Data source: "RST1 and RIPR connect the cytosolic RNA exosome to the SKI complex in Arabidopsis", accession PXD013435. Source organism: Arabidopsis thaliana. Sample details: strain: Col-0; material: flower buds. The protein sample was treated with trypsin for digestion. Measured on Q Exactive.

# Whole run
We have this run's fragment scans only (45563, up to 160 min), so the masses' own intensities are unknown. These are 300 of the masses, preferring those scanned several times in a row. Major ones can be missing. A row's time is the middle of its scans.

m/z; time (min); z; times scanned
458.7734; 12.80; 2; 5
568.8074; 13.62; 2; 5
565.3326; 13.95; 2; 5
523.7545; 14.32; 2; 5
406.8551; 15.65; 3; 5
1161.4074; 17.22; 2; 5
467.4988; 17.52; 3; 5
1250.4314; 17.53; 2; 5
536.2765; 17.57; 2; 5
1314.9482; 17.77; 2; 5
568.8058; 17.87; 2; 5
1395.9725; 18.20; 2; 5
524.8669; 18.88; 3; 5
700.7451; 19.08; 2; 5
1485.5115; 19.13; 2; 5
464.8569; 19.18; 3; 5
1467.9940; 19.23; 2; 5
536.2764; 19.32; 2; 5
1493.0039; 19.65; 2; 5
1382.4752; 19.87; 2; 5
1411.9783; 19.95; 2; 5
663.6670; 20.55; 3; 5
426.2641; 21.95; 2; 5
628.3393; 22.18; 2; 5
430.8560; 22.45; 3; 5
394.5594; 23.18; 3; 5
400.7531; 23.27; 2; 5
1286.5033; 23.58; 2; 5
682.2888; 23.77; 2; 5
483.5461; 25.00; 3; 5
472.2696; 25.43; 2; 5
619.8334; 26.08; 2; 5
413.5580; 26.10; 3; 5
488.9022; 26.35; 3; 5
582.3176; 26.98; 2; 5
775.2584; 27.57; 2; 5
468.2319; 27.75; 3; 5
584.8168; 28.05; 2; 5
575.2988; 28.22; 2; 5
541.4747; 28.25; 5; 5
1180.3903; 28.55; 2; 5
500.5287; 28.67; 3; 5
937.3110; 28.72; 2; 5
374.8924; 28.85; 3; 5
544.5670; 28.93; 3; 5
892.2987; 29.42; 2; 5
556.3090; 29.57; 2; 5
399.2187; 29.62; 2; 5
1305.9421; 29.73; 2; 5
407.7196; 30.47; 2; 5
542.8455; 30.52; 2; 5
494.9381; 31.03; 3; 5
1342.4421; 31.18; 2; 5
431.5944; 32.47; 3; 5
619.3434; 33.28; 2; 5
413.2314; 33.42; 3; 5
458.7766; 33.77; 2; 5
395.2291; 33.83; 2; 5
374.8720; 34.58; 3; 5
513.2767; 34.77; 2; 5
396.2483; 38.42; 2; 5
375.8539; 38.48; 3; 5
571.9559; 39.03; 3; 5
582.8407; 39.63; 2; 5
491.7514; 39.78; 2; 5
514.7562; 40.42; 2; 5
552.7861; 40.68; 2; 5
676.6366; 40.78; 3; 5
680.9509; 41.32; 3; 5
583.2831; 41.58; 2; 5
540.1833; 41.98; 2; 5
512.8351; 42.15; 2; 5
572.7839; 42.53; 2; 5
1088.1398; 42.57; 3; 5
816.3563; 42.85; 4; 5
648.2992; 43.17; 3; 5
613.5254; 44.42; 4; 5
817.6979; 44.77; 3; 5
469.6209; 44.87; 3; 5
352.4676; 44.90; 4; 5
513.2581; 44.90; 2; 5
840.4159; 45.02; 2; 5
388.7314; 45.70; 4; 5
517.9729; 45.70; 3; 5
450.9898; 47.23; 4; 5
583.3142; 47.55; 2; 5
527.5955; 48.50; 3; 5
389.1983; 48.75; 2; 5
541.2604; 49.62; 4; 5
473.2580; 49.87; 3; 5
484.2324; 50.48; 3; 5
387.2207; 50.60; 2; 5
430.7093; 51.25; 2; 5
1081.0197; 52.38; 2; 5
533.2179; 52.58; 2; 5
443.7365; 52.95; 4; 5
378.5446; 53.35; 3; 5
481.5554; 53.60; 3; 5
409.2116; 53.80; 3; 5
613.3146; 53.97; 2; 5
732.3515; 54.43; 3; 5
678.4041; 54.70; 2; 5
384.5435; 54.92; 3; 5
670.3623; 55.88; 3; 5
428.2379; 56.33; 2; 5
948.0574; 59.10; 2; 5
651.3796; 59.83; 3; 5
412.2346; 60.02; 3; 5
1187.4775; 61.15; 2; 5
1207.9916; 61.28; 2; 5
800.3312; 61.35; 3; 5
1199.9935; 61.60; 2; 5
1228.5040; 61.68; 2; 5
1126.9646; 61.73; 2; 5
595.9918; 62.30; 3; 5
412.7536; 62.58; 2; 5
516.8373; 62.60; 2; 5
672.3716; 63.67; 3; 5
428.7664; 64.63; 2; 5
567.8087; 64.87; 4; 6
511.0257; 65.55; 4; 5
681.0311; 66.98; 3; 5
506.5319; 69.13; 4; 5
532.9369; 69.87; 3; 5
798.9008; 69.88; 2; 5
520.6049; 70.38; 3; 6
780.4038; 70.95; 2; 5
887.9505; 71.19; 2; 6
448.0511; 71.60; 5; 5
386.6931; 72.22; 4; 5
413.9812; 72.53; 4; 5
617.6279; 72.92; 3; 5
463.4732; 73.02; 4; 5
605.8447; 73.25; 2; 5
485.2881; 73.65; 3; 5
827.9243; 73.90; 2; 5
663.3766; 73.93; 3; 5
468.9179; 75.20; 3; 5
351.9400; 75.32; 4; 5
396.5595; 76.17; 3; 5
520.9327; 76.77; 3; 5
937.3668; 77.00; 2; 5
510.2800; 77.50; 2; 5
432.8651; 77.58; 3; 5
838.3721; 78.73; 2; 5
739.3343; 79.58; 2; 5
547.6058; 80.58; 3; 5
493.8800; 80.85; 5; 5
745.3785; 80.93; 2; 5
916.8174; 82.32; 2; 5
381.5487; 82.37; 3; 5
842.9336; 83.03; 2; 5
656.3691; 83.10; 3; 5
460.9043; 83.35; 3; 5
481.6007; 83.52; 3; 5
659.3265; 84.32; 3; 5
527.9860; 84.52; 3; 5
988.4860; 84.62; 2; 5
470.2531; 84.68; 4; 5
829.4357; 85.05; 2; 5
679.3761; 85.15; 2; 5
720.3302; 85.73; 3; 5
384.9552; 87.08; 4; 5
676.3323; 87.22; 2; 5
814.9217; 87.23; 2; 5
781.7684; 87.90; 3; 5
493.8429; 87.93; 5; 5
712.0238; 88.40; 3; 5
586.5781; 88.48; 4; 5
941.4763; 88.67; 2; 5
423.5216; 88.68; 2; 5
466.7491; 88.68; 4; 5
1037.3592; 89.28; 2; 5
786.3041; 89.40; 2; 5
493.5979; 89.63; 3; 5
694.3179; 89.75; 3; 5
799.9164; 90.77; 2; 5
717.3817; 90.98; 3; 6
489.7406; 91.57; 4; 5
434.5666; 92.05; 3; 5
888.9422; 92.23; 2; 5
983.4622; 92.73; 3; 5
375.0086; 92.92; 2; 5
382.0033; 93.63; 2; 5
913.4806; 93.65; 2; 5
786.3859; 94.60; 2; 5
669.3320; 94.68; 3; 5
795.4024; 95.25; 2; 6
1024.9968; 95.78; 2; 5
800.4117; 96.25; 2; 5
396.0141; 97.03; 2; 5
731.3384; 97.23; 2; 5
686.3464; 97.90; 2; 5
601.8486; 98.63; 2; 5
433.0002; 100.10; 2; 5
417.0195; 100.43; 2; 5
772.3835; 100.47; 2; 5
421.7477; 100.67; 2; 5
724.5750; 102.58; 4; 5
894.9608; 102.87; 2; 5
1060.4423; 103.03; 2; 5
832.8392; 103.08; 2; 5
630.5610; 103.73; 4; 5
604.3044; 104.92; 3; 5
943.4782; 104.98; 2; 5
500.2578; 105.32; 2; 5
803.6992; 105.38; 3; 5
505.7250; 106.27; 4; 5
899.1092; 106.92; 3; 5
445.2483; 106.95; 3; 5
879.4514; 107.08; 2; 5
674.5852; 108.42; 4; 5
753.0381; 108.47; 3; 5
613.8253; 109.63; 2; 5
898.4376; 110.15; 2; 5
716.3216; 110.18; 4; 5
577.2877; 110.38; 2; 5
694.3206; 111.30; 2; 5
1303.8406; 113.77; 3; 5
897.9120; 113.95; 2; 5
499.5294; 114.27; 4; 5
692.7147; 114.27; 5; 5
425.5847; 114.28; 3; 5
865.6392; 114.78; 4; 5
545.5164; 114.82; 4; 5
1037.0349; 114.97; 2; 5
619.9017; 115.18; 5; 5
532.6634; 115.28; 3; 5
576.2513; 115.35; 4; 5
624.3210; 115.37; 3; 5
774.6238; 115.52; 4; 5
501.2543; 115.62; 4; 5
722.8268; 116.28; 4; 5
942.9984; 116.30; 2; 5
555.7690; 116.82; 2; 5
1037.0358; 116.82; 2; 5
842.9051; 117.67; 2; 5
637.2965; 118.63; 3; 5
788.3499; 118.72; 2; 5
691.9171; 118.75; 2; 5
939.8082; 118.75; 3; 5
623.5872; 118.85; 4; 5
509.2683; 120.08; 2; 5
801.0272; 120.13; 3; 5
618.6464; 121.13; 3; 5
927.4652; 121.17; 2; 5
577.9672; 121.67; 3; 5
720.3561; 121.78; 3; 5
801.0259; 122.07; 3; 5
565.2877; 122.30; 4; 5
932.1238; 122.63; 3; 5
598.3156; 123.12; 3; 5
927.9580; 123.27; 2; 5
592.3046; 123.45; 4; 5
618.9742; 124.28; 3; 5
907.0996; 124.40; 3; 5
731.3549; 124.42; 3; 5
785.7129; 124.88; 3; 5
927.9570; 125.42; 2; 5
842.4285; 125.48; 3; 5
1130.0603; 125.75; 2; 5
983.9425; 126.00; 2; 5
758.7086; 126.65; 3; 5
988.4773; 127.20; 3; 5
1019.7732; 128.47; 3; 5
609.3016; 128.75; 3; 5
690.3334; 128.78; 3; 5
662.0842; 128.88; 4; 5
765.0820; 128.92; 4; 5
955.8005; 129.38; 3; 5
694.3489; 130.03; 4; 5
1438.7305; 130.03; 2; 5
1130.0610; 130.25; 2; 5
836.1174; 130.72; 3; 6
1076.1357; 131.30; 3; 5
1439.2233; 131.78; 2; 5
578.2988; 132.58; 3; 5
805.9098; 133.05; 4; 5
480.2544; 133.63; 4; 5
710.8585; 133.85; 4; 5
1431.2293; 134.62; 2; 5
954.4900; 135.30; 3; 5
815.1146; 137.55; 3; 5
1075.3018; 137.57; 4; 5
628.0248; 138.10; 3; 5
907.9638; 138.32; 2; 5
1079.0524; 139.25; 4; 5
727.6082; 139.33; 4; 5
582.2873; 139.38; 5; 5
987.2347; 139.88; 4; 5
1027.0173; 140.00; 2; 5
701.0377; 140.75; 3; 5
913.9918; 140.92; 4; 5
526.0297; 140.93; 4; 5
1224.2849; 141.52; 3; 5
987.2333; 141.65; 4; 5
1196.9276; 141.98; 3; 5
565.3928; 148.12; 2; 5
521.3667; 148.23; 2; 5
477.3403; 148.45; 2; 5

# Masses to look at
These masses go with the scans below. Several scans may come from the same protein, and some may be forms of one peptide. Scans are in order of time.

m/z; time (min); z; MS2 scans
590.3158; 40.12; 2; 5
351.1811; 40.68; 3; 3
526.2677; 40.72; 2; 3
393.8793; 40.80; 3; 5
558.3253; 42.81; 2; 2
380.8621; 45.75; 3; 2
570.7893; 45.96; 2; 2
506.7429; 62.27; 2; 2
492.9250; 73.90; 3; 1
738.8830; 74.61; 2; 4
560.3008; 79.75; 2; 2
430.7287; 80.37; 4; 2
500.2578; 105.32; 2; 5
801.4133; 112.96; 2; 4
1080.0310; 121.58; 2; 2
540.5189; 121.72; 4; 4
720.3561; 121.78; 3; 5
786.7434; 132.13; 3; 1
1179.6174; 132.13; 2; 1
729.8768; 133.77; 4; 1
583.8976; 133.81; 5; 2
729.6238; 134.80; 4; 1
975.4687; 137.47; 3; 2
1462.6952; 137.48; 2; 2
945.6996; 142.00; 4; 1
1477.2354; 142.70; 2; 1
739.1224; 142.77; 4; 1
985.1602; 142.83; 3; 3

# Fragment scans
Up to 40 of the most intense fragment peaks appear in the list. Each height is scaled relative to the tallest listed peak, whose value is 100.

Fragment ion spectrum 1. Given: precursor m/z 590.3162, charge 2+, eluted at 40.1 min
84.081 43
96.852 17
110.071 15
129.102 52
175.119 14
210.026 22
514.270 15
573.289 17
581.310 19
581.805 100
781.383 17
Shortlist:
1. KGGRDYLSAGR 90%
Assigned peaks: 84.08 is K-NH3 immonium; 175.12 is y1; 514.27 is b5; 581.31 is precursor-H2O++; 581.81 is precursor-NH3++; 781.38 is y7

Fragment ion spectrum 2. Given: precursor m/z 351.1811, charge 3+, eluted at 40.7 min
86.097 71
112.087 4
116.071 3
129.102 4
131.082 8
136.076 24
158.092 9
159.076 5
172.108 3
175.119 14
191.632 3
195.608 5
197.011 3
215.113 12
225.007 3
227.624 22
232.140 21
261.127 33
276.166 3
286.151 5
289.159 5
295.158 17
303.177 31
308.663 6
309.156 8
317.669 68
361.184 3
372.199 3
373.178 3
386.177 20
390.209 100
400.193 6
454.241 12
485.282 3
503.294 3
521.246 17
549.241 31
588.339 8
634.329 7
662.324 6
Shortlist:
1. GGRDYLSAGR 99%
Assigned peaks: 86.10 is L/I immonium; 112.09 is R-NH3 immonium; 131.08 is internal SA-CO; 136.08 is Y immonium; 158.09 is y1-NH3; 159.08 is internal SA; 175.12 is y1; 195.61 is y4++; 215.11 is y2-NH3; 232.14 is y2; 286.15 is y3-NH3; 303.18 is y3; 372.20 is y4-H2O; 373.18 is y4-NH3; 386.18 is b4; 390.21 is y4; 485.28 is y5-H2O; 503.29 is y5; 521.25 is a5; 549.24 is b5; 634.33 is a6; 662.32 is b6

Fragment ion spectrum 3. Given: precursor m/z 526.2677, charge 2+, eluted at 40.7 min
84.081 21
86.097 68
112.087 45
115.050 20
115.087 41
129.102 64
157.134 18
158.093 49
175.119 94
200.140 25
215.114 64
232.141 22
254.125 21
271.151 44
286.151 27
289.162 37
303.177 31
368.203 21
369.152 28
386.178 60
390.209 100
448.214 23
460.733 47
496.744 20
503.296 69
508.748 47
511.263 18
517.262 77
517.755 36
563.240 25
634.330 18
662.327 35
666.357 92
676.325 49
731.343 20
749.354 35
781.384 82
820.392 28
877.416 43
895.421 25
Same neutral mass as scan 2, in a different charge state and at about the same time. Recurring here: that scan's b4, b6, y1, y2, y3, y4 and y5.
Shortlist:
1. GGRDYLSAGR 99%
Assigned peaks: 86.10 is L/I immonium; 112.09 is R-NH3 immonium; 115.05 is b2; 158.09 is y1-NH3; 175.12 is y1; 215.11 is y2-NH3; 232.14 is y2; 254.13 is b3-NH3; 271.15 is b3; 286.15 is y3-NH3; 303.18 is y3; 369.15 is b4-NH3; 386.18 is b4; 390.21 is y4; 460.73 is y8-NH3++; 503.30 is y5; 517.26 is precursor-H2O++; 517.76 is precursor-NH3++; 634.33 is a6; 662.33 is b6; 666.36 is y6; 731.34 is b7-H2O; 749.35 is b7; 781.38 is y7; 820.39 is b8; 877.42 is b9

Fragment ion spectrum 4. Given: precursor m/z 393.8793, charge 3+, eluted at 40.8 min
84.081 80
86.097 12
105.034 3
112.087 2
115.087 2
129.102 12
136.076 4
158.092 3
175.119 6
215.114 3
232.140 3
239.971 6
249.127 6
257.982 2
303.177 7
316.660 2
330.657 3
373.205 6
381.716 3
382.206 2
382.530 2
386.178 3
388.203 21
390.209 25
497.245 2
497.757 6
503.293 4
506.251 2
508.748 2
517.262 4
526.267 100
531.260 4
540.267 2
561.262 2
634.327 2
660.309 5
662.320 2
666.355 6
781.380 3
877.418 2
Compared with scan 2, the neutral mass is about 128.09 Da heavier. Shared peaks include scan 2's y1, y2, y3, y4 and y5.
Shortlist:
1. KGGRDYLSAGR 99%
Assigned peaks: 84.08 is K-NH3 immonium; 86.10 is L/I immonium; 112.09 is R-NH3 immonium; 136.08 is Y immonium; 158.09 is y1-NH3; 175.12 is y1; 215.11 is y2-NH3; 232.14 is y2; 249.13 is b5-NH3++; 303.18 is y3; 330.66 is b6-NH3++; 386.18 is internal GGRD; 388.20 is precursor-NH3+++; 390.21 is y4; 497.25 is b5-NH3; 497.76 is y9++; 503.29 is y5; 517.26 is y10-H2O++; 526.27 is y10++; 660.31 is b6-NH3; 666.36 is y6; 781.38 is y7

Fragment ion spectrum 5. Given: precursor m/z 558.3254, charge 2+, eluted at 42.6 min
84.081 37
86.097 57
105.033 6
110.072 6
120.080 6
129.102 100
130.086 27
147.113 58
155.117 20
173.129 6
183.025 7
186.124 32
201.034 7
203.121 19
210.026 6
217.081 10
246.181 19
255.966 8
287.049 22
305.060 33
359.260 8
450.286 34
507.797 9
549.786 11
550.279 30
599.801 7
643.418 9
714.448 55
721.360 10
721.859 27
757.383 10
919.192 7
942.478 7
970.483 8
Shortlist:
1. TDGKAAVNLVK 99%
Assigned peaks: 84.08 is K-NH3 immonium; 86.10 is L/I immonium; 129.10 is y1-H2O; 130.09 is y1-NH3; 147.11 is y1; 186.12 is internal GK; 217.08 is b2; 246.18 is y2; 359.26 is y3; 450.29 is y9++; 507.80 is y10++; 643.42 is y6; 714.45 is y7; 757.38 is b8

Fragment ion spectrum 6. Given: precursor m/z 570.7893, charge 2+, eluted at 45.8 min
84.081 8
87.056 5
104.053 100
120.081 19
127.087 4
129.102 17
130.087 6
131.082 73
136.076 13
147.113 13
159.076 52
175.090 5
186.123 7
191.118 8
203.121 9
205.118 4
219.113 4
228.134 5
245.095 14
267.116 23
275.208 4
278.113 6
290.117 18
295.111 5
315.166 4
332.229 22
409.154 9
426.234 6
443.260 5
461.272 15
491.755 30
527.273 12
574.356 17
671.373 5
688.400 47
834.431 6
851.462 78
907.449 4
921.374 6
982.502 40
Shortlist:
1. SAMYNLEGKK 99%
Assigned peaks: 84.08 is K-NH3 immonium; 87.06 is N immonium; 104.05 is M immonium; 129.10 is y1-H2O; 130.09 is y1-NH3; 131.08 is a2; 136.08 is Y immonium; 147.11 is y1; 159.08 is b2; 186.12 is internal GK; 228.13 is internal NL; 267.12 is internal MY-CO; 275.21 is y2; 278.11 is internal YN; 290.12 is b3; 295.11 is internal MY; 315.17 is internal EGK; 332.23 is y3; 409.15 is internal MYN; 426.23 is y7++; 443.26 is y4-H2O; 461.27 is y4; 491.76 is y8++; 527.27 is y9++; 574.36 is y5; 671.37 is y6-NH3; 688.40 is y6; 834.43 is y7-NH3; 851.46 is y7; 982.50 is y8

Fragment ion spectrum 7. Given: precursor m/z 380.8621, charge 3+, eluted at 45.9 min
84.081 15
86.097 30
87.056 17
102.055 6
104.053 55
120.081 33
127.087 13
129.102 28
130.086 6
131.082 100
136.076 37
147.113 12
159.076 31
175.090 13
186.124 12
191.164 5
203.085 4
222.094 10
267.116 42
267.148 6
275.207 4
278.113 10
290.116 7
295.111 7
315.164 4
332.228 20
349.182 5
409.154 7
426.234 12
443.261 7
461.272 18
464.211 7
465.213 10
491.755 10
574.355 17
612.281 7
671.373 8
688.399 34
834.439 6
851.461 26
The same neutral mass as scan 6, in a different charge state and at about the same time. The peaks in common include that scan's y2, y3, y4, y5, y6, y7, y7++ and y8++.
Shortlist:
1. SAMYNLEGKK 99%
Assigned peaks: 84.08 is K-NH3 immonium; 86.10 is L/I immonium; 87.06 is N immonium; 102.06 is E immonium; 104.05 is M immonium; 129.10 is y1-H2O; 130.09 is y1-NH3; 131.08 is a2; 136.08 is Y immonium; 147.11 is y1; 159.08 is b2; 175.09 is internal AM-CO; 186.12 is internal GK; 203.09 is internal AM; 267.12 is internal MY-CO; 275.21 is y2; 278.11 is internal YN; 290.12 is b3; 295.11 is internal MY; 315.16 is internal EGK; 332.23 is y3; 409.15 is internal MYN; 426.23 is y7++; 443.26 is y4-H2O; 461.27 is y4; 491.76 is y8++; 574.36 is y5; 671.37 is y6-NH3; 688.40 is y6; 834.44 is y7-NH3; 851.46 is y7

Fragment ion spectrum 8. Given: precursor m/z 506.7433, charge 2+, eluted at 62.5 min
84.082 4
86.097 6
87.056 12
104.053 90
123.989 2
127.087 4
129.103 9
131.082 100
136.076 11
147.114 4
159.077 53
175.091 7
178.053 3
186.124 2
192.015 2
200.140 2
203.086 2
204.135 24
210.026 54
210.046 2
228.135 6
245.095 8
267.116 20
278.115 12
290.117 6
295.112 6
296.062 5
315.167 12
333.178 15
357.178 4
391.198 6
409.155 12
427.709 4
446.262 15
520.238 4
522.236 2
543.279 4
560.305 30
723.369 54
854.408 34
Compared with scan 6, this peptide measures about 128.09 Da lighter. Shared peaks include scan 6's b2, b3 and y1. Shifted by that mass: scan 6's y3 to 204.14 (y2 here), y4 to 333.18 (y3 here), y5 to 446.26 (y4 here), y6 to 560.31 (y5 here), y7 to 723.37 (y6 here).
Shortlist:
1. SAMYNLEGK 99%
Assigned peaks: 84.08 is K-NH3 immonium; 86.10 is L/I immonium; 87.06 is N immonium; 104.05 is M immonium; 129.10 is y1-H2O; 131.08 is a2; 136.08 is Y immonium; 147.11 is y1; 159.08 is b2; 175.09 is internal AM-CO; 186.12 is y2-H2O; 200.14 is internal NL-CO; 203.09 is internal AM; 204.14 is y2; 228.14 is internal NL; 267.12 is internal MY-CO; 278.12 is internal YN; 290.12 is b3; 295.11 is internal MY; 315.17 is y3-H2O; 333.18 is y3; 357.18 is internal NLE; 391.20 is internal YNL; 409.16 is internal MYN; 427.71 is y7++; 446.26 is y4; 520.24 is internal YNLE; 522.24 is internal MYNL; 543.28 is y5-NH3; 560.31 is y5; 723.37 is y6; 854.41 is y7

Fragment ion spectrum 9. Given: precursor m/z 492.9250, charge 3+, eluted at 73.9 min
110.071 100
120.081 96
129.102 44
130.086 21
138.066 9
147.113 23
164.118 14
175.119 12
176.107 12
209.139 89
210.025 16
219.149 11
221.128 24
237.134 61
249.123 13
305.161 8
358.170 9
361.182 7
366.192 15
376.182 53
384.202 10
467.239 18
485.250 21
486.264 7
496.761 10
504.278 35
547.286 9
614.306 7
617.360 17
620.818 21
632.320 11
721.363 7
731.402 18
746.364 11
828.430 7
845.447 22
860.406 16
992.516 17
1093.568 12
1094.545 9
Shortlist:
1. HVFTFNNLKGGDK 99%
Assigned peaks: 110.07 is H immonium; 120.08 is F immonium; 129.10 is y1-H2O; 130.09 is y1-NH3; 147.11 is y1; 209.14 is a2; 221.13 is internal FT-CO; 237.13 is b2; 249.12 is internal FT; 358.17 is y4-H2O; 366.19 is b3-H2O; 376.18 is y4; 384.20 is b3; 467.24 is b4-H2O; 485.25 is b4; 486.26 is y5-H2O; 496.76 is y9++; 504.28 is y5; 547.29 is y10++; 614.31 is b5-H2O; 617.36 is y6; 620.82 is y11++; 632.32 is b5; 731.40 is y7; 746.36 is b6; 845.45 is y8; 860.41 is b7; 992.52 is y9; 1093.57 is y10

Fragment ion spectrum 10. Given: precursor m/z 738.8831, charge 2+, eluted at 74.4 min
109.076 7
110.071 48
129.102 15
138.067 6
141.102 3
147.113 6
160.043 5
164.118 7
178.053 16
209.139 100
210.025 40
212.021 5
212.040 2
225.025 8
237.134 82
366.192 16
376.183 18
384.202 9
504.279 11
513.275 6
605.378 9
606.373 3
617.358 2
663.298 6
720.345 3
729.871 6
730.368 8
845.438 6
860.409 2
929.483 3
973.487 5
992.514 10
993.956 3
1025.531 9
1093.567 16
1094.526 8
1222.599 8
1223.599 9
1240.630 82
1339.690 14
Same neutral mass as scan 9, at another charge. Shared peaks include scan 9's b7, y1, y4, y5, y6, y8, y9 and y10.
Shortlist:
1. HVFTFNNLKGGDK 99%
Assigned peaks: 110.07 is H immonium; 129.10 is y1-H2O; 147.11 is y1; 209.14 is a2; 237.13 is b2; 366.19 is b3-H2O; 376.18 is y4; 384.20 is b3; 504.28 is y5; 617.36 is y6; 729.87 is precursor-H2O++; 730.37 is precursor-NH3++; 845.44 is y8; 860.41 is b7; 973.49 is b8; 992.51 is y9; 1093.57 is y10; 1222.60 is y11-H2O; 1223.60 is y11-NH3; 1240.63 is y11; 1339.69 is y12

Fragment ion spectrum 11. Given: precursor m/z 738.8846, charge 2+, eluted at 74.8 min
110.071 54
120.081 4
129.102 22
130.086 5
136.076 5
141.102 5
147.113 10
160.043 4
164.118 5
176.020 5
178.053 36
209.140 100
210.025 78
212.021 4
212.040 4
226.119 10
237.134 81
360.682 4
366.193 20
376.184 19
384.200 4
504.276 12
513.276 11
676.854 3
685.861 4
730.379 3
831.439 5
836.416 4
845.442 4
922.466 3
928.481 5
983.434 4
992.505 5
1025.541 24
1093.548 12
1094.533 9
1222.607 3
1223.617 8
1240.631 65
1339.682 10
Same neutral mass as scan 9, at another charge. Shared peaks include scan 9's b2, b3, y1, y4, y5, y8, y9 and y10.
Shortlist:
1. HVFTFNNLKGGDK 99%
Assigned peaks: 110.07 is H immonium; 120.08 is F immonium; 129.10 is y1-H2O; 130.09 is y1-NH3; 147.11 is y1; 209.14 is a2; 237.13 is b2; 366.19 is b3-H2O; 376.18 is y4; 384.20 is b3; 504.28 is y5; 730.38 is precursor-NH3++; 845.44 is y8; 992.51 is y9; 1093.55 is y10; 1222.61 is y11-H2O; 1223.62 is y11-NH3; 1240.63 is y11; 1339.68 is y12

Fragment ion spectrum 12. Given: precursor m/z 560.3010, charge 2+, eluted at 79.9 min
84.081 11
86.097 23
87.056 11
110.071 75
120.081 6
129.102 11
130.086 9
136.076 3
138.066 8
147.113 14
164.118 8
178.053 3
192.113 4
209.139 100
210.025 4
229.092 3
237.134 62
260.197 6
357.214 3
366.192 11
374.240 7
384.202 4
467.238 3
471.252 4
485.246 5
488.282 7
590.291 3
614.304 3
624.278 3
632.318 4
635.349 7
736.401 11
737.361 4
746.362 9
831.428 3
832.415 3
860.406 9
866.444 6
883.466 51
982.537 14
Compared with scan 10, this peptide measures about 357.16 Da lighter. The peaks in common include that scan's b2, b3, b7 and y1. Shifted by that mass: scan 10's y6 to 260.20 (y2 here), y8 to 488.28 (y4 here), y9 to 635.35 (y5 here), y10 to 736.40 (y6 here), y11 to 883.47 (y7 here).
Shortlist:
1. HVFTFNNLK 99%
Assigned peaks: 84.08 is K-NH3 immonium; 86.10 is L/I immonium; 87.06 is N immonium; 110.07 is H immonium; 120.08 is F immonium; 129.10 is y1-H2O; 130.09 is y1-NH3; 147.11 is y1; 209.14 is a2; 229.09 is internal NN; 237.13 is b2; 260.20 is y2; 357.21 is y3-NH3; 366.19 is b3-H2O; 374.24 is y3; 384.20 is b3; 467.24 is b4-H2O; 471.25 is y4-NH3; 485.25 is b4; 488.28 is y4; 614.30 is b5-H2O; 632.32 is b5; 635.35 is y5; 736.40 is y6; 746.36 is b6; 832.42 is a7; 860.41 is b7; 866.44 is y7-NH3; 883.47 is y7; 982.54 is y8

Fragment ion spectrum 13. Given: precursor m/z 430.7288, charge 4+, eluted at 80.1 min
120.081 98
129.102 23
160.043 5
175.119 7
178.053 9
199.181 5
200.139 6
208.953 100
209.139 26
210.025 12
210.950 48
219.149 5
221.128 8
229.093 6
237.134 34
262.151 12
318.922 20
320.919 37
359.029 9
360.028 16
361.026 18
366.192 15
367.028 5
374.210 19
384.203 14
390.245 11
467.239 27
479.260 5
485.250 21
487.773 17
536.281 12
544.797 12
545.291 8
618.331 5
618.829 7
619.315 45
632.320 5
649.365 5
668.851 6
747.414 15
Compared with scan 11, the neutral mass is about 243.13 Da heavier. Recurring here: that scan's b2 and b3. Shifted by that mass: scan 11's y1 to 390.25 (y3 here), y4 to 619.32 (y6 here), y5 to 747.41 (y7 here).
Shortlist:
1. HVFTFNNLKGGDKSR 99%
Assigned peaks: 120.08 is F immonium; 175.12 is y1; 209.14 is a2; 229.09 is internal NN; 237.13 is b2; 262.15 is y2; 366.19 is b3-H2O; 374.21 is y7++; 384.20 is b3; 390.25 is y3; 467.24 is b4-H2O; 479.26 is y9-NH3++; 485.25 is b4; 487.77 is y9++; 536.28 is y10-NH3++; 544.80 is y10++; 618.33 is y11++; 618.83 is y11++ isotope; 619.32 is y6; 632.32 is b5; 668.85 is y12++; 747.41 is y7

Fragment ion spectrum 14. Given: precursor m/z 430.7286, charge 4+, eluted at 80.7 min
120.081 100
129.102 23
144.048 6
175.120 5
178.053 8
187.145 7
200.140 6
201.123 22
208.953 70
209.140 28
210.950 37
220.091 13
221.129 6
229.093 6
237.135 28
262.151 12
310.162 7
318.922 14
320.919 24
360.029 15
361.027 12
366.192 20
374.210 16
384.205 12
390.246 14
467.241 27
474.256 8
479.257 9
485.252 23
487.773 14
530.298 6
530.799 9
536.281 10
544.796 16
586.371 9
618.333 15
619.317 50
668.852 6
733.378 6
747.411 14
Same precursor as scan 13. The peaks in common include that scan's y3, y6, y7, y7++, y9++, y10++, y11++ and y12++.
Shortlist:
1. HVFTFNNLKGGDKSR 99%
Assigned peaks: 120.08 is F immonium; 175.12 is y1; 209.14 is a2; 229.09 is internal NN; 237.14 is b2; 262.15 is y2; 310.16 is y6++; 366.19 is b3-H2O; 374.21 is y7++; 384.21 is b3; 390.25 is y3; 467.24 is b4-H2O; 479.26 is y9-NH3++; 485.25 is b4; 487.77 is y9++; 536.28 is y10-NH3++; 544.80 is y10++; 618.33 is y11++; 619.32 is y6; 668.85 is y12++; 733.38 is y13-H2O++; 747.41 is y7

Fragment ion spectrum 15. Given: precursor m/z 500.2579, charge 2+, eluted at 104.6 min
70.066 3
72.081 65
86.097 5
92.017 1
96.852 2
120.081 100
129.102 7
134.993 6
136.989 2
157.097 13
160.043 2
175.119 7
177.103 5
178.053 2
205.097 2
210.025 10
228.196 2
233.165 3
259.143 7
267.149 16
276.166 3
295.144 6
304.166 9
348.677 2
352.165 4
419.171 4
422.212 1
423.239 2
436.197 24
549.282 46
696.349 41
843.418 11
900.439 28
Shortlist:
1. VGFFLC[Carbamidomethyl]TR 99%
Assigned peaks: 72.08 is V immonium; 86.10 is L/I immonium; 120.08 is F immonium; 129.10 is a2; 157.10 is b2; 175.12 is y1; 177.10 is internal GF-CO; 205.10 is internal GF; 259.14 is y2-NH3; 267.15 is internal FF-CO; 276.17 is y2; 295.14 is internal FF; 304.17 is b3; 348.68 is y5++; 352.17 is internal GFF; 419.17 is y3-NH3; 422.21 is y6++; 436.20 is y3; 549.28 is y4; 696.35 is y5; 843.42 is y6; 900.44 is y7

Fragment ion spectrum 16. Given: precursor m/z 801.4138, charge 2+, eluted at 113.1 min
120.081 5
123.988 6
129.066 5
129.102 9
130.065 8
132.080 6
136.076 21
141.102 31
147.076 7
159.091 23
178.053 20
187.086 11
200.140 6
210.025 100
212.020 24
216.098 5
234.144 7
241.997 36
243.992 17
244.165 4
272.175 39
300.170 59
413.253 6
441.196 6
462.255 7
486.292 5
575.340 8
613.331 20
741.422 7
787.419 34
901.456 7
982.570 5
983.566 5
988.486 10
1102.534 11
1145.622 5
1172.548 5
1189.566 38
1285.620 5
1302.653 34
Shortlist:
1. IWLSNSNPDLDLSK 99%
Assigned peaks: 129.10 is y1-H2O; 159.09 is W immonium; 234.14 is y2; 272.18 is a2; 300.17 is b2; 413.25 is b3; 441.20 is internal PDLD; 462.26 is y4; 575.34 is y5; 787.42 is y7; 901.46 is y8; 988.49 is y9; 1102.53 is y10; 1172.55 is y11-NH3; 1189.57 is y11; 1285.62 is y12-NH3; 1302.65 is y12

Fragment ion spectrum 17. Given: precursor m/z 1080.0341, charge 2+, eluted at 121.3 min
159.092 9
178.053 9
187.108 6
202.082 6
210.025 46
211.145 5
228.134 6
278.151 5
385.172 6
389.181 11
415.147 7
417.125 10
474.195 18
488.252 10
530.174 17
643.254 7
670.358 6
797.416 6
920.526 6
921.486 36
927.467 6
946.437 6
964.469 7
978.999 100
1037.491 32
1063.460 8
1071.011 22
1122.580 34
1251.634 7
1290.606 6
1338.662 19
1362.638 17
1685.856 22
Shortlist:
1. SDDRPIIPLDEFGFTHSGR 90%
Assigned peaks: 211.15 is internal PI; 474.20 is b4; 797.42 is b7; 921.49 is y16++; 964.47 is b17++; 979.00 is y17++; 1037.49 is y9; 1071.01 is precursor-H2O++; 1122.58 is b10; 1251.63 is b11; 1362.64 is y12; 1685.86 is y15

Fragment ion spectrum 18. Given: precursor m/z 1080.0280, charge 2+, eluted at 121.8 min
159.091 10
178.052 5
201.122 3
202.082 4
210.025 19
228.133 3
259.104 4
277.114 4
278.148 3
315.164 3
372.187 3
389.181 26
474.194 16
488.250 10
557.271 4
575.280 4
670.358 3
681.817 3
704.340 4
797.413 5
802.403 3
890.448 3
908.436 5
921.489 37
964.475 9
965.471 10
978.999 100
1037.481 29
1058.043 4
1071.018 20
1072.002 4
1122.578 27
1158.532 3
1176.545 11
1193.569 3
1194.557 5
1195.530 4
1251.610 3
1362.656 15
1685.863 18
Same precursor as scan 17 and at about the same time. Recurring here: scan 17's b10, b11, b17++, y9, y12, y15, y16++ and y17++.
Shortlist:
1. SDDRPIIPLDEFGFTHSGR 99%
Assigned peaks: 474.19 is b4; 557.27 is y5; 681.82 is y12++; 704.34 is y6; 797.41 is b7; 908.44 is y8; 921.49 is y16++; 964.48 is b17++; 979.00 is y17++; 1037.48 is y9; 1071.02 is precursor-H2O++; 1122.58 is b10; 1251.61 is b11; 1362.66 is y12; 1685.86 is y15

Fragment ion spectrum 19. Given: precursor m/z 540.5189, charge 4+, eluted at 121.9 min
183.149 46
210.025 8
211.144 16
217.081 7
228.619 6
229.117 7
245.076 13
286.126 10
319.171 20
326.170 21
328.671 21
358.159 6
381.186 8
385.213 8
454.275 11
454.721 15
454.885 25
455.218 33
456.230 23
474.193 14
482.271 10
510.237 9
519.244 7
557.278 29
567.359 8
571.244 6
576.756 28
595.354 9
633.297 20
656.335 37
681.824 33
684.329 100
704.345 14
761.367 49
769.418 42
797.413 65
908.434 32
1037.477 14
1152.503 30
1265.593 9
Same neutral mass as scan 18, in a different charge state and at about the same time. The peaks in common include scan 18's b4, b7, y5, y6, y8, y9 and y12++.
Shortlist:
1. SDDRPIIPLDEFGFTHSGR 99%
Assigned peaks: 183.15 is internal PI-CO; 211.14 is internal PI; 217.08 is internal DE-CO; 228.62 is y4++; 229.12 is internal LD; 245.08 is internal DE; 286.13 is b5++; 319.17 is y3; 326.17 is internal PLD; 358.16 is internal LDE; 381.19 is y7++; 454.72 is y8++; 454.89 is y12+++; 455.22 is y12+++ isotope; 456.23 is y4; 474.19 is b4; 482.27 is internal DRPI; 510.24 is y9-H2O++; 519.24 is y9++; 557.28 is y5; 571.24 is b5; 576.76 is y10++; 633.30 is y11++; 656.34 is a6; 681.82 is y12++; 684.33 is b6; 704.35 is y6; 761.37 is y7; 769.42 is a7; 797.41 is b7; 908.43 is y8; 1037.48 is y9; 1152.50 is y10; 1265.59 is y11

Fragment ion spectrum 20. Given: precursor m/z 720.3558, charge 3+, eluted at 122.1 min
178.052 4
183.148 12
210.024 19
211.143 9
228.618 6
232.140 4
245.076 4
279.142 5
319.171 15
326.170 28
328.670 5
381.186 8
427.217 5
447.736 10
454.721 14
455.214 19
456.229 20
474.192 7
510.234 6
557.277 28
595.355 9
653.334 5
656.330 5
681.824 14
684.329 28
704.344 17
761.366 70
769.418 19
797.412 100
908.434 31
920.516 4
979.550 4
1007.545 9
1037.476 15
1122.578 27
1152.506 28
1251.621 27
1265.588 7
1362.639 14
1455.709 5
The same neutral mass as scan 19, at another charge and at about the same time. Recurring here: scan 19's y7, y7++, y8, y8++, y9, y10, y11 and y12++.
Shortlist:
1. SDDRPIIPLDEFGFTHSGR 99%
Assigned peaks: 183.15 is internal PI-CO; 211.14 is internal PI; 228.62 is y4++; 232.14 is y2; 245.08 is internal DE; 279.14 is y5++; 319.17 is y3; 326.17 is internal PLD; 381.19 is y7++; 447.74 is b8++; 454.72 is y8++; 455.21 is internal PLDE; 456.23 is y4; 474.19 is b4; 510.23 is y9-H2O++; 557.28 is y5; 656.33 is a6; 681.82 is y12++; 684.33 is b6; 704.34 is y6; 761.37 is y7; 769.42 is a7; 797.41 is b7; 908.43 is y8; 979.55 is a9; 1007.55 is b9; 1037.48 is y9; 1122.58 is b10; 1152.51 is y10; 1251.62 is b11; 1265.59 is y11; 1362.64 is y12; 1455.71 is b13

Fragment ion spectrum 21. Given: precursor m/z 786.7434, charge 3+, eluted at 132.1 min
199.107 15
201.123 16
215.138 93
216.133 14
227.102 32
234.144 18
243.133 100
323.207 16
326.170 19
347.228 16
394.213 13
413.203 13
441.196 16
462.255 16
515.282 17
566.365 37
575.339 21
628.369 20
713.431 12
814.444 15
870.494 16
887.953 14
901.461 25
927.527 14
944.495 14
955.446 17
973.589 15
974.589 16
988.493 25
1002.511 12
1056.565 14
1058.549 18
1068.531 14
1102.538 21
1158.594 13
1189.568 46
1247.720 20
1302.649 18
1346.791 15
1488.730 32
Against scan 16, the neutral mass is about 756.40 Da heavier. Recurring here: scan 16's y2, y4, y5, y8, y9, y10, y11 and y12. Shifted by that mass: that scan's b2 to 1056.57 (b9 here).
Shortlist:
1. LELDASKIWLSNSNPDLDLSK 99%
Assigned peaks: 201.12 is internal LS; 215.14 is a2; 216.13 is y2-H2O; 234.14 is y2; 243.13 is b2; 326.17 is internal PDL; 347.23 is y3; 394.21 is y7++; 441.20 is internal PDLD; 462.26 is y4; 575.34 is y5; 870.49 is b8; 901.46 is y8; 944.50 is y17++; 988.49 is y9; 1056.57 is b9; 1058.55 is y19++; 1102.54 is y10; 1189.57 is y11; 1302.65 is y12; 1488.73 is y13

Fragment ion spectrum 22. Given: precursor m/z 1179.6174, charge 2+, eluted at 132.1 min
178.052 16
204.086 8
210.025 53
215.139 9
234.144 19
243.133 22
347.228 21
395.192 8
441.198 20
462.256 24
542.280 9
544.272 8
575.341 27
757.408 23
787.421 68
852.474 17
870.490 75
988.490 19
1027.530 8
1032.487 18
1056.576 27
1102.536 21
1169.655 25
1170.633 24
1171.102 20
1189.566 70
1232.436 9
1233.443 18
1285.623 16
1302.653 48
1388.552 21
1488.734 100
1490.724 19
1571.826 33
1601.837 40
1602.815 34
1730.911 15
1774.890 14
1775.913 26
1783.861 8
The same neutral mass as scan 21, at another charge and at about the same time. The peaks in common include scan 21's y3, y4, y5, y9, y10, y11, y12 and y13.
Shortlist:
1. LELDASKIWLSNSNPDLDLSK 99%
Assigned peaks: 215.14 is a2; 234.14 is y2; 243.13 is b2; 347.23 is y3; 441.20 is internal PDLD; 462.26 is y4; 542.28 is b5; 575.34 is y5; 757.41 is b7; 787.42 is y7; 852.47 is b8-H2O; 870.49 is b8; 988.49 is y9; 1056.58 is b9; 1102.54 is y10; 1169.66 is b10; 1171.10 is precursor-NH3++; 1189.57 is y11; 1285.62 is y12-NH3; 1302.65 is y12; 1488.73 is y13; 1571.83 is b14; 1601.84 is y14; 1783.86 is b16

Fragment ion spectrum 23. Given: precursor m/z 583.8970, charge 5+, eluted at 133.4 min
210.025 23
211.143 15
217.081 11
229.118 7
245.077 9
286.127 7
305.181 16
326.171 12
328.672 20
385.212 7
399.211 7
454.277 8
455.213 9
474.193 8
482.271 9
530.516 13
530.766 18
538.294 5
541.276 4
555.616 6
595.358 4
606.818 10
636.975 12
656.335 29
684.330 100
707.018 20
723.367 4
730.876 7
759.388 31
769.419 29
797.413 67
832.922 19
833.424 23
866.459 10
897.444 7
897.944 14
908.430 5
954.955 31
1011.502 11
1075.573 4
Compared with scan 19, this peptide measures about 756.40 Da heavier. The peaks in common include that scan's b4, b5++, b6 and b7. Shifted by that mass, divided by the ion's charge: scan 19's y3 to 1075.57 (y10 here), y4++ to 606.82 (y11++ here), y7++ to 759.39 (y14++ here), y8++ to 832.92 (y15++ here), y9++ to 897.44 (y16++ here).
Shortlist:
1. SDDRPIIPLDEFGFTHSGRLELDASK 99%
Assigned peaks: 211.14 is internal PI; 217.08 is internal DE-CO; 229.12 is internal LD; 245.08 is internal DE; 286.13 is b5++; 305.18 is y3; 326.17 is internal PLD; 399.21 is b7++; 455.21 is internal PLDE; 474.19 is b4; 482.27 is internal DRPI; 538.29 is y10++; 555.62 is y15+++; 606.82 is y11++; 636.98 is y17+++; 656.34 is a6; 684.33 is b6; 707.02 is y19+++; 730.88 is y13++; 759.39 is y14++; 769.42 is a7; 797.41 is b7; 832.92 is y15++; 833.42 is y15++ isotope; 897.44 is y16++; 897.94 is y16++ isotope; 954.96 is y17++; 1011.50 is y18++; 1075.57 is y10

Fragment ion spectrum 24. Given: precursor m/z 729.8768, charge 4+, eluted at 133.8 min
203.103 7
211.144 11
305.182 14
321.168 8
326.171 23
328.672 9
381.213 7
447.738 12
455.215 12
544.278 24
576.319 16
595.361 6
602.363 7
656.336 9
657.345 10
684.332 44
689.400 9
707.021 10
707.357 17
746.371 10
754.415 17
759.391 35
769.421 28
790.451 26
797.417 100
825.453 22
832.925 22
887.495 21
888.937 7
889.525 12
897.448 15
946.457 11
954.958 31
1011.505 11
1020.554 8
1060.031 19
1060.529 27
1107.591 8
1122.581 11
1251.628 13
Shortlist:
1. SDDRPIIPLDEFGFTHSGRLELDASK picked at isotope +1 90%
Assigned peaks: 211.14 is internal PI; 305.18 is y3; 326.17 is internal PLD; 447.74 is b8++; 455.22 is internal PLDE; 656.34 is a6; 657.35 is y12++; 684.33 is b6; 707.02 is y19+++; 707.36 is y19+++ isotope; 759.39 is y14++; 769.42 is a7; 797.42 is b7; 832.93 is y15++; 888.94 is y16-NH3++; 897.45 is y16++; 954.96 is y17++; 1011.51 is y18++; 1060.03 is y19++; 1060.53 is y19++ isotope; 1122.58 is b10; 1251.63 is b11

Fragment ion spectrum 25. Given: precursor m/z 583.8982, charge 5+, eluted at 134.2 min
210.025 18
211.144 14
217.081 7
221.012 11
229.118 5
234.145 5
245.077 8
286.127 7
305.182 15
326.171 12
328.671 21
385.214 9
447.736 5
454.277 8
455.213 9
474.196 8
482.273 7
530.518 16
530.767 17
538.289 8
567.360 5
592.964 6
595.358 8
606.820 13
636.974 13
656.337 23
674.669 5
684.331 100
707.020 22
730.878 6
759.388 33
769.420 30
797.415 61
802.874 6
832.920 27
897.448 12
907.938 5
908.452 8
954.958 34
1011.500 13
Same precursor as scan 23. Recurring here: that scan's y13++, y14++, y15++, y16++, y17++, y17+++, y18++ and y19+++.
Shortlist:
1. SDDRPIIPLDEFGFTHSGRLELDASK 99%
Assigned peaks: 211.14 is internal PI; 217.08 is internal DE-CO; 229.12 is internal LD; 234.15 is y2; 245.08 is internal DE; 286.13 is b5++; 305.18 is y3; 326.17 is internal PLD; 447.74 is b8++; 455.21 is internal PLDE; 474.20 is b4; 482.27 is internal DRPI; 538.29 is y10++; 606.82 is y11++; 636.97 is y17+++; 656.34 is a6; 674.67 is y18+++; 684.33 is b6; 707.02 is y19+++; 730.88 is y13++; 759.39 is y14++; 769.42 is a7; 797.42 is b7; 832.92 is y15++; 897.45 is y16++; 954.96 is y17++; 1011.50 is y18++

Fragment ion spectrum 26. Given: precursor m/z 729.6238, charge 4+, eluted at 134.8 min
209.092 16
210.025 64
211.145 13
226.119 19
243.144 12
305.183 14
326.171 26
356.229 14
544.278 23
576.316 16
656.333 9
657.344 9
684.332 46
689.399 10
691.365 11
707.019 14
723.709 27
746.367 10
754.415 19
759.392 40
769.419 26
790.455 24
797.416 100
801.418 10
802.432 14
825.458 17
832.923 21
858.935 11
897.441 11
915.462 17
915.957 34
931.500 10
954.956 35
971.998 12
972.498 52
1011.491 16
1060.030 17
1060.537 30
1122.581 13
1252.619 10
The same neutral mass as scan 25, in a different charge state. Shared peaks include that scan's b7, y3, y14++, y15++, y16++, y17++, y18++ and y19+++.
Shortlist:
1. SDDRPIIPLDEFGFTHSGRLELDASK 90%
Assigned peaks: 305.18 is y3; 326.17 is internal PLD; 656.33 is a6; 657.34 is y12++; 684.33 is b6; 707.02 is y19+++; 759.39 is y14++; 769.42 is a7; 797.42 is b7; 832.92 is y15++; 897.44 is y16++; 954.96 is y17++; 1011.49 is y18++; 1060.03 is y19++; 1060.54 is y19++ isotope; 1122.58 is b10

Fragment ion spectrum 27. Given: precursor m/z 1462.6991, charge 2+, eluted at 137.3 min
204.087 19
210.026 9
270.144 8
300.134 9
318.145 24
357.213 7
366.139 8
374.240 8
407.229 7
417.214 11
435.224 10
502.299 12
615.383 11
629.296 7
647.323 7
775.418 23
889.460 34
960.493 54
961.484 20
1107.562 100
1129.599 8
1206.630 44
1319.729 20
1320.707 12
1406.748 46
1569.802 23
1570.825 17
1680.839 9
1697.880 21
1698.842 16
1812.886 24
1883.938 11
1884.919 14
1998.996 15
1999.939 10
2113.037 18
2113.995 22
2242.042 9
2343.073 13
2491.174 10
Shortlist:
1. FSTVFTENDADQYSLVFANC[Carbamidomethyl]LQQVK 99%
Assigned peaks: 318.15 is b3-H2O; 357.21 is y3-NH3; 374.24 is y3; 407.23 is a4; 417.21 is b4-H2O; 435.22 is b4; 502.30 is y4; 615.38 is y5; 775.42 is y6; 889.46 is y7; 960.49 is y8; 1107.56 is y9; 1206.63 is y10; 1319.73 is y11; 1406.75 is y12; 1569.80 is y13; 1680.84 is y14-NH3; 1697.88 is y14; 1812.89 is y15; 1883.94 is y16; 2113.04 is y18; 2242.04 is y19; 2343.07 is y20

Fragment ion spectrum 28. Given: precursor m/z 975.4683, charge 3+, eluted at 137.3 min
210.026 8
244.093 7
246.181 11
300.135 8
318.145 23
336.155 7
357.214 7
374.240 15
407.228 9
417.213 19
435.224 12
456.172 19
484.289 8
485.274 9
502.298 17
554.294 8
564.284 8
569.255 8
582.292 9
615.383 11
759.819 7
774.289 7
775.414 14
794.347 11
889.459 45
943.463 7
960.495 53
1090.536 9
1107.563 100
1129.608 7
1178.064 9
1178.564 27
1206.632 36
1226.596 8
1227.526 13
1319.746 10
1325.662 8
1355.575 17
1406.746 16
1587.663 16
The same neutral mass as scan 27, at another charge and at about the same time. Recurring here: scan 27's y4, y5, y6, y7, y8, y9, y10 and y12.
Shortlist:
1. FSTVFTENDADQYSLVFANC[Carbamidomethyl]LQQVK 99%
Assigned peaks: 244.09 is internal EN; 246.18 is y2; 318.15 is b3-H2O; 336.16 is b3; 357.21 is y3-NH3; 374.24 is y3; 407.23 is a4; 417.21 is b4-H2O; 435.22 is b4; 484.29 is y4-H2O; 485.27 is y4-NH3; 502.30 is y4; 554.29 is a5; 564.28 is b5-H2O; 582.29 is b5; 615.38 is y5; 775.41 is y6; 889.46 is y7; 943.46 is y8-NH3; 960.50 is y8; 1090.54 is y9-NH3; 1107.56 is y9; 1206.63 is y10; 1227.53 is b11; 1355.58 is b12; 1406.75 is y12; 1587.66 is b14-H2O

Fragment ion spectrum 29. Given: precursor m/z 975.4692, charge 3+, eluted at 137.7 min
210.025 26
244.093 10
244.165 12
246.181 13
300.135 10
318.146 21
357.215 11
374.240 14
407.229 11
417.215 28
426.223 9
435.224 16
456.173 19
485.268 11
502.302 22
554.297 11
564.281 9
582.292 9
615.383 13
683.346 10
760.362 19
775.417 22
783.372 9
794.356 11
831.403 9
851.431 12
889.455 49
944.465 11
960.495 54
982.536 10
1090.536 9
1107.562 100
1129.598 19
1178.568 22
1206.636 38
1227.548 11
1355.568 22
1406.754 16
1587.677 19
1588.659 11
Same neutral mass as scan 27, in a different charge state and at about the same time. Recurring here: scan 27's y4, y5, y6, y7, y8, y9, y10 and y12.
Shortlist:
1. FSTVFTENDADQYSLVFANC[Carbamidomethyl]LQQVK 99%
Assigned peaks: 244.09 is internal EN; 246.18 is y2; 318.15 is b3-H2O; 357.22 is y3-NH3; 374.24 is y3; 407.23 is a4; 417.22 is b4-H2O; 435.22 is b4; 485.27 is y4-NH3; 502.30 is y4; 554.30 is a5; 564.28 is b5-H2O; 582.29 is b5; 615.38 is y5; 683.35 is b6; 775.42 is y6; 889.46 is y7; 960.50 is y8; 1090.54 is y9-NH3; 1107.56 is y9; 1206.64 is y10; 1355.57 is b12; 1406.75 is y12; 1587.68 is b14-H2O; 1588.66 is b14-NH3

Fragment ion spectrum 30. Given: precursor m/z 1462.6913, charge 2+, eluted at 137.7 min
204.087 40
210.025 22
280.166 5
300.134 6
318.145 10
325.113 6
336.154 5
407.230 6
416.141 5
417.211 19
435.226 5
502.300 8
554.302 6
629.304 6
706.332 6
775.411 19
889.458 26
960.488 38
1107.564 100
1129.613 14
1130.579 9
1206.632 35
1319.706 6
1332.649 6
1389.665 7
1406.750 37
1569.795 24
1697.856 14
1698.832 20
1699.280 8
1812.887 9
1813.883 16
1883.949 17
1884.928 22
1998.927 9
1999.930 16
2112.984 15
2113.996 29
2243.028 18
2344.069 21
Same neutral mass as scan 28, at another charge and at about the same time. Recurring here: scan 28's b4, y4, y6, y7, y8, y9, y10 and y12.
Shortlist:
1. FSTVFTENDADQYSLVFANC[Carbamidomethyl]LQQVK 99%
Assigned peaks: 318.15 is b3-H2O; 336.15 is b3; 407.23 is a4; 416.14 is internal NDAD; 417.21 is b4-H2O; 435.23 is b4; 502.30 is y4; 775.41 is y6; 889.46 is y7; 960.49 is y8; 1107.56 is y9; 1206.63 is y10; 1319.71 is y11; 1406.75 is y12; 1569.80 is y13; 1697.86 is y14; 1812.89 is y15; 1813.88 is y15 isotope; 1883.95 is y16; 1998.93 is y17; 1999.93 is y17 isotope; 2112.98 is y18; 2114.00 is y18 isotope

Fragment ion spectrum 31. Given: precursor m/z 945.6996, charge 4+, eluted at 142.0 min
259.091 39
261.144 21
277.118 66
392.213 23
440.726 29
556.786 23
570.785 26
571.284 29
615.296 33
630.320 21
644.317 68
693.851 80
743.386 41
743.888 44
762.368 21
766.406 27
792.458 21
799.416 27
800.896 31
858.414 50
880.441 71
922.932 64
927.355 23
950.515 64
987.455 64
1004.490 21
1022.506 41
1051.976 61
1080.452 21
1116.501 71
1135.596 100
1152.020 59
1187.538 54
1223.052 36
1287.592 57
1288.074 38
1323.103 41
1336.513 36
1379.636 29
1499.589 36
Shortlist:
1. FRPEVHNPYFVVDDEEEEAAAEALKLEDEFEL 99%
Assigned peaks: 259.09 is internal EE; 261.14 is y2; 277.12 is internal EF; 440.73 is b7++; 570.79 is b9++; 571.28 is b9++ isotope; 644.32 is b10++; 693.85 is b11++; 743.39 is b12++; 743.89 is b12++ isotope; 766.41 is b6; 800.90 is b13++; 858.41 is b14++; 880.44 is b7; 922.93 is b15++; 987.46 is b16++; 1004.49 is y8-H2O; 1022.51 is y8; 1051.98 is b17++; 1116.50 is b18++; 1135.60 is y9; 1152.02 is b19++; 1187.54 is b20++; 1223.05 is b21++; 1323.10 is b23++; 1379.64 is b24++

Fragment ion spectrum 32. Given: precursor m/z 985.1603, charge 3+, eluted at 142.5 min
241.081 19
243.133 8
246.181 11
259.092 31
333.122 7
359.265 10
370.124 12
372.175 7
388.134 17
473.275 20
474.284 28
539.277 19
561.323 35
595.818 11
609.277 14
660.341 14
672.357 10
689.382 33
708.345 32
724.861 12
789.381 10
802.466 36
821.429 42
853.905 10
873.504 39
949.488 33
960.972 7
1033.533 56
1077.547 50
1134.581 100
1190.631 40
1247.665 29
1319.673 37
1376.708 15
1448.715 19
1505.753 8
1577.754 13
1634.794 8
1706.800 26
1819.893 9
Shortlist:
1. DAWVHVIQQLEEEEITC[Carbamidomethyl]ALQSDLVK 99%
Assigned peaks: 241.08 is internal EE-H2O; 243.13 is internal LE; 246.18 is y2; 259.09 is internal EE; 333.12 is internal TC[Carbamidomethyl]A; 359.27 is y3; 370.12 is internal EEE-H2O; 372.18 is internal LEE; 388.13 is internal EEE; 539.28 is b9++; 561.32 is y5; 595.82 is b10++; 609.28 is b5; 660.34 is b11++; 672.36 is y6-NH3; 689.38 is y6; 708.35 is b6; 724.86 is b12++; 789.38 is b13++; 802.47 is y7; 821.43 is b7; 853.91 is b14++; 873.50 is y8; 949.49 is b8; 960.97 is b16++; 1033.53 is y9; 1077.55 is b9; 1134.58 is y10; 1190.63 is b10; 1247.67 is y11; 1319.67 is b11; 1376.71 is y12; 1448.72 is b12; 1505.75 is y13; 1577.75 is b13; 1634.79 is y14; 1706.80 is b14; 1819.89 is b15

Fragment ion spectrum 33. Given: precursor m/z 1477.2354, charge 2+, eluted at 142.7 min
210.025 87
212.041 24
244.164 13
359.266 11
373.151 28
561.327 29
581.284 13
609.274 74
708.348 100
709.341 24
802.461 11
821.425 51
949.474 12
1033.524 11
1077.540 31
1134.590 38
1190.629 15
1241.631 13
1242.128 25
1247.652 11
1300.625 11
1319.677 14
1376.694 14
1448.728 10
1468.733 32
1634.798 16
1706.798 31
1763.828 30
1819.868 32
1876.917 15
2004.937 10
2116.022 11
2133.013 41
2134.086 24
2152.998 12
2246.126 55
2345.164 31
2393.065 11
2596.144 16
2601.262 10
Same neutral mass as scan 32, at another charge and at about the same time. Shared peaks include that scan's y3, y5, y7, y9, y10, y11, y12 and y14.
Shortlist:
1. DAWVHVIQQLEEEEITC[Carbamidomethyl]ALQSDLVK 99%
Assigned peaks: 359.27 is y3; 373.15 is b3; 561.33 is y5; 581.28 is a5; 609.27 is b5; 708.35 is b6; 802.46 is y7; 821.43 is b7; 949.47 is b8; 1033.52 is y9; 1077.54 is b9; 1134.59 is y10; 1190.63 is b10; 1241.63 is y21++; 1242.13 is y21++ isotope; 1247.65 is y11; 1319.68 is b11; 1376.69 is y12; 1448.73 is b12; 1468.73 is precursor-NH3++; 1634.80 is y14; 1706.80 is b14; 1763.83 is y15; 1819.87 is b15; 1876.92 is y16; 2116.02 is y18-NH3; 2133.01 is y18; 2246.13 is y19; 2345.16 is y20

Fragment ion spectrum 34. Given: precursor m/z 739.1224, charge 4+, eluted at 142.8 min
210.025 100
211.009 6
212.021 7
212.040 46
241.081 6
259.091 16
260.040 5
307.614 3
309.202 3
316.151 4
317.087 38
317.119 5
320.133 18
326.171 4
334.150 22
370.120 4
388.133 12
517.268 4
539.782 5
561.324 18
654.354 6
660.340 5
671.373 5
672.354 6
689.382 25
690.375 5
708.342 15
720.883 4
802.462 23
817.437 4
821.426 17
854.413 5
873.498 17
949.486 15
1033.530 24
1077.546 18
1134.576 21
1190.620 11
Same neutral mass as scan 32, in a different charge state and at about the same time. Recurring here: scan 32's b10, b11++, y5, y6, y7, y8, y9 and y10.
Shortlist:
1. DAWVHVIQQLEEEEITC[Carbamidomethyl]ALQSDLVK 99%
Assigned peaks: 241.08 is internal EE-H2O; 259.09 is internal EE; 316.15 is internal SDL; 370.12 is internal EEE-H2O; 388.13 is internal EEE; 517.27 is y9++; 561.32 is y5; 660.34 is b11++; 671.37 is y6-H2O; 672.35 is y6-NH3; 689.38 is y6; 708.34 is b6; 802.46 is y7; 821.43 is b7; 873.50 is y8; 949.49 is b8; 1033.53 is y9; 1077.55 is b9; 1134.58 is y10; 1190.62 is b10

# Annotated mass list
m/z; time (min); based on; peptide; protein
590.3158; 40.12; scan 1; KGGRDYLSAGR; MJC20.20
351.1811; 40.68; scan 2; GGRDYLSAGR; MJC20.20
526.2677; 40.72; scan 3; GGRDYLSAGR; MJC20.20
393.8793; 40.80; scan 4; KGGRDYLSAGR; MJC20.20
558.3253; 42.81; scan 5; TDGKAAVNLVK; MJC20.20
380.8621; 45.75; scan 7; SAMYNLEGKK; MJC20.20
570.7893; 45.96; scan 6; SAMYNLEGKK; MJC20.20
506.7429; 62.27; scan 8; SAMYNLEGK; MJC20.20
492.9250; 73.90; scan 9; HVFTFNNLKGGDK; MJC20.20
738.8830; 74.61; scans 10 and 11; HVFTFNNLKGGDK; MJC20.20
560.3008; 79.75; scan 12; HVFTFNNLK; MJC20.20
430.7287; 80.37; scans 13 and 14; HVFTFNNLKGGDKSR; MJC20.20
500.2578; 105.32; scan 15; VGFFLC[Carbamidomethyl]TR; MJC20.20
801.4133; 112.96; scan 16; IWLSNSNPDLDLSK; MJC20.20
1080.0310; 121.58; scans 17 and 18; SDDRPIIPLDEFGFTHSGR; MJC20.20
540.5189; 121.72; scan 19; SDDRPIIPLDEFGFTHSGR; MJC20.20
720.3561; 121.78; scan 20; SDDRPIIPLDEFGFTHSGR; MJC20.20
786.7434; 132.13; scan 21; LELDASKIWLSNSNPDLDLSK; MJC20.20
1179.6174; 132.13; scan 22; LELDASKIWLSNSNPDLDLSK; MJC20.20
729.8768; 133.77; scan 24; SDDRPIIPLDEFGFTHSGRLELDASK picked at isotope +1; MJC20.20
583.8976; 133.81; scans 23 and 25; SDDRPIIPLDEFGFTHSGRLELDASK; MJC20.20
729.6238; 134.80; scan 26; SDDRPIIPLDEFGFTHSGRLELDASK; MJC20.20
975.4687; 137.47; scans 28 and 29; FSTVFTENDADQYSLVFANC[Carbamidomethyl]LQQVK; MJC20.20
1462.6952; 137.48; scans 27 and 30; FSTVFTENDADQYSLVFANC[Carbamidomethyl]LQQVK; MJC20.20
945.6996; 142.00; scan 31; FRPEVHNPYFVVDDEEEEAAAEALKLEDEFEL; MJC20.20
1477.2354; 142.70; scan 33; DAWVHVIQQLEEEEITC[Carbamidomethyl]ALQSDLVK; MJC20.20
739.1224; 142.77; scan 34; DAWVHVIQQLEEEEITC[Carbamidomethyl]ALQSDLVK; MJC20.20
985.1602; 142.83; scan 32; DAWVHVIQQLEEEEITC[Carbamidomethyl]ALQSDLVK; MJC20.20

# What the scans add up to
- Scans 1, 2, 3, 4, 5, 6, 7, 8, 9, 10, 11, 12, 13, 14, 15, 16, 17, 18, 19, 20, 21, 22, 23, 24, 25, 26, 27, 28, 29, 30, 31, 32, 33 and 34: 16 peptides of Dbj|BAA84809.1 (MJC20.20, Q9FHX6). These scans cover residues 32-144, 151-170, 342-352 and 408-439 of its 439 residues.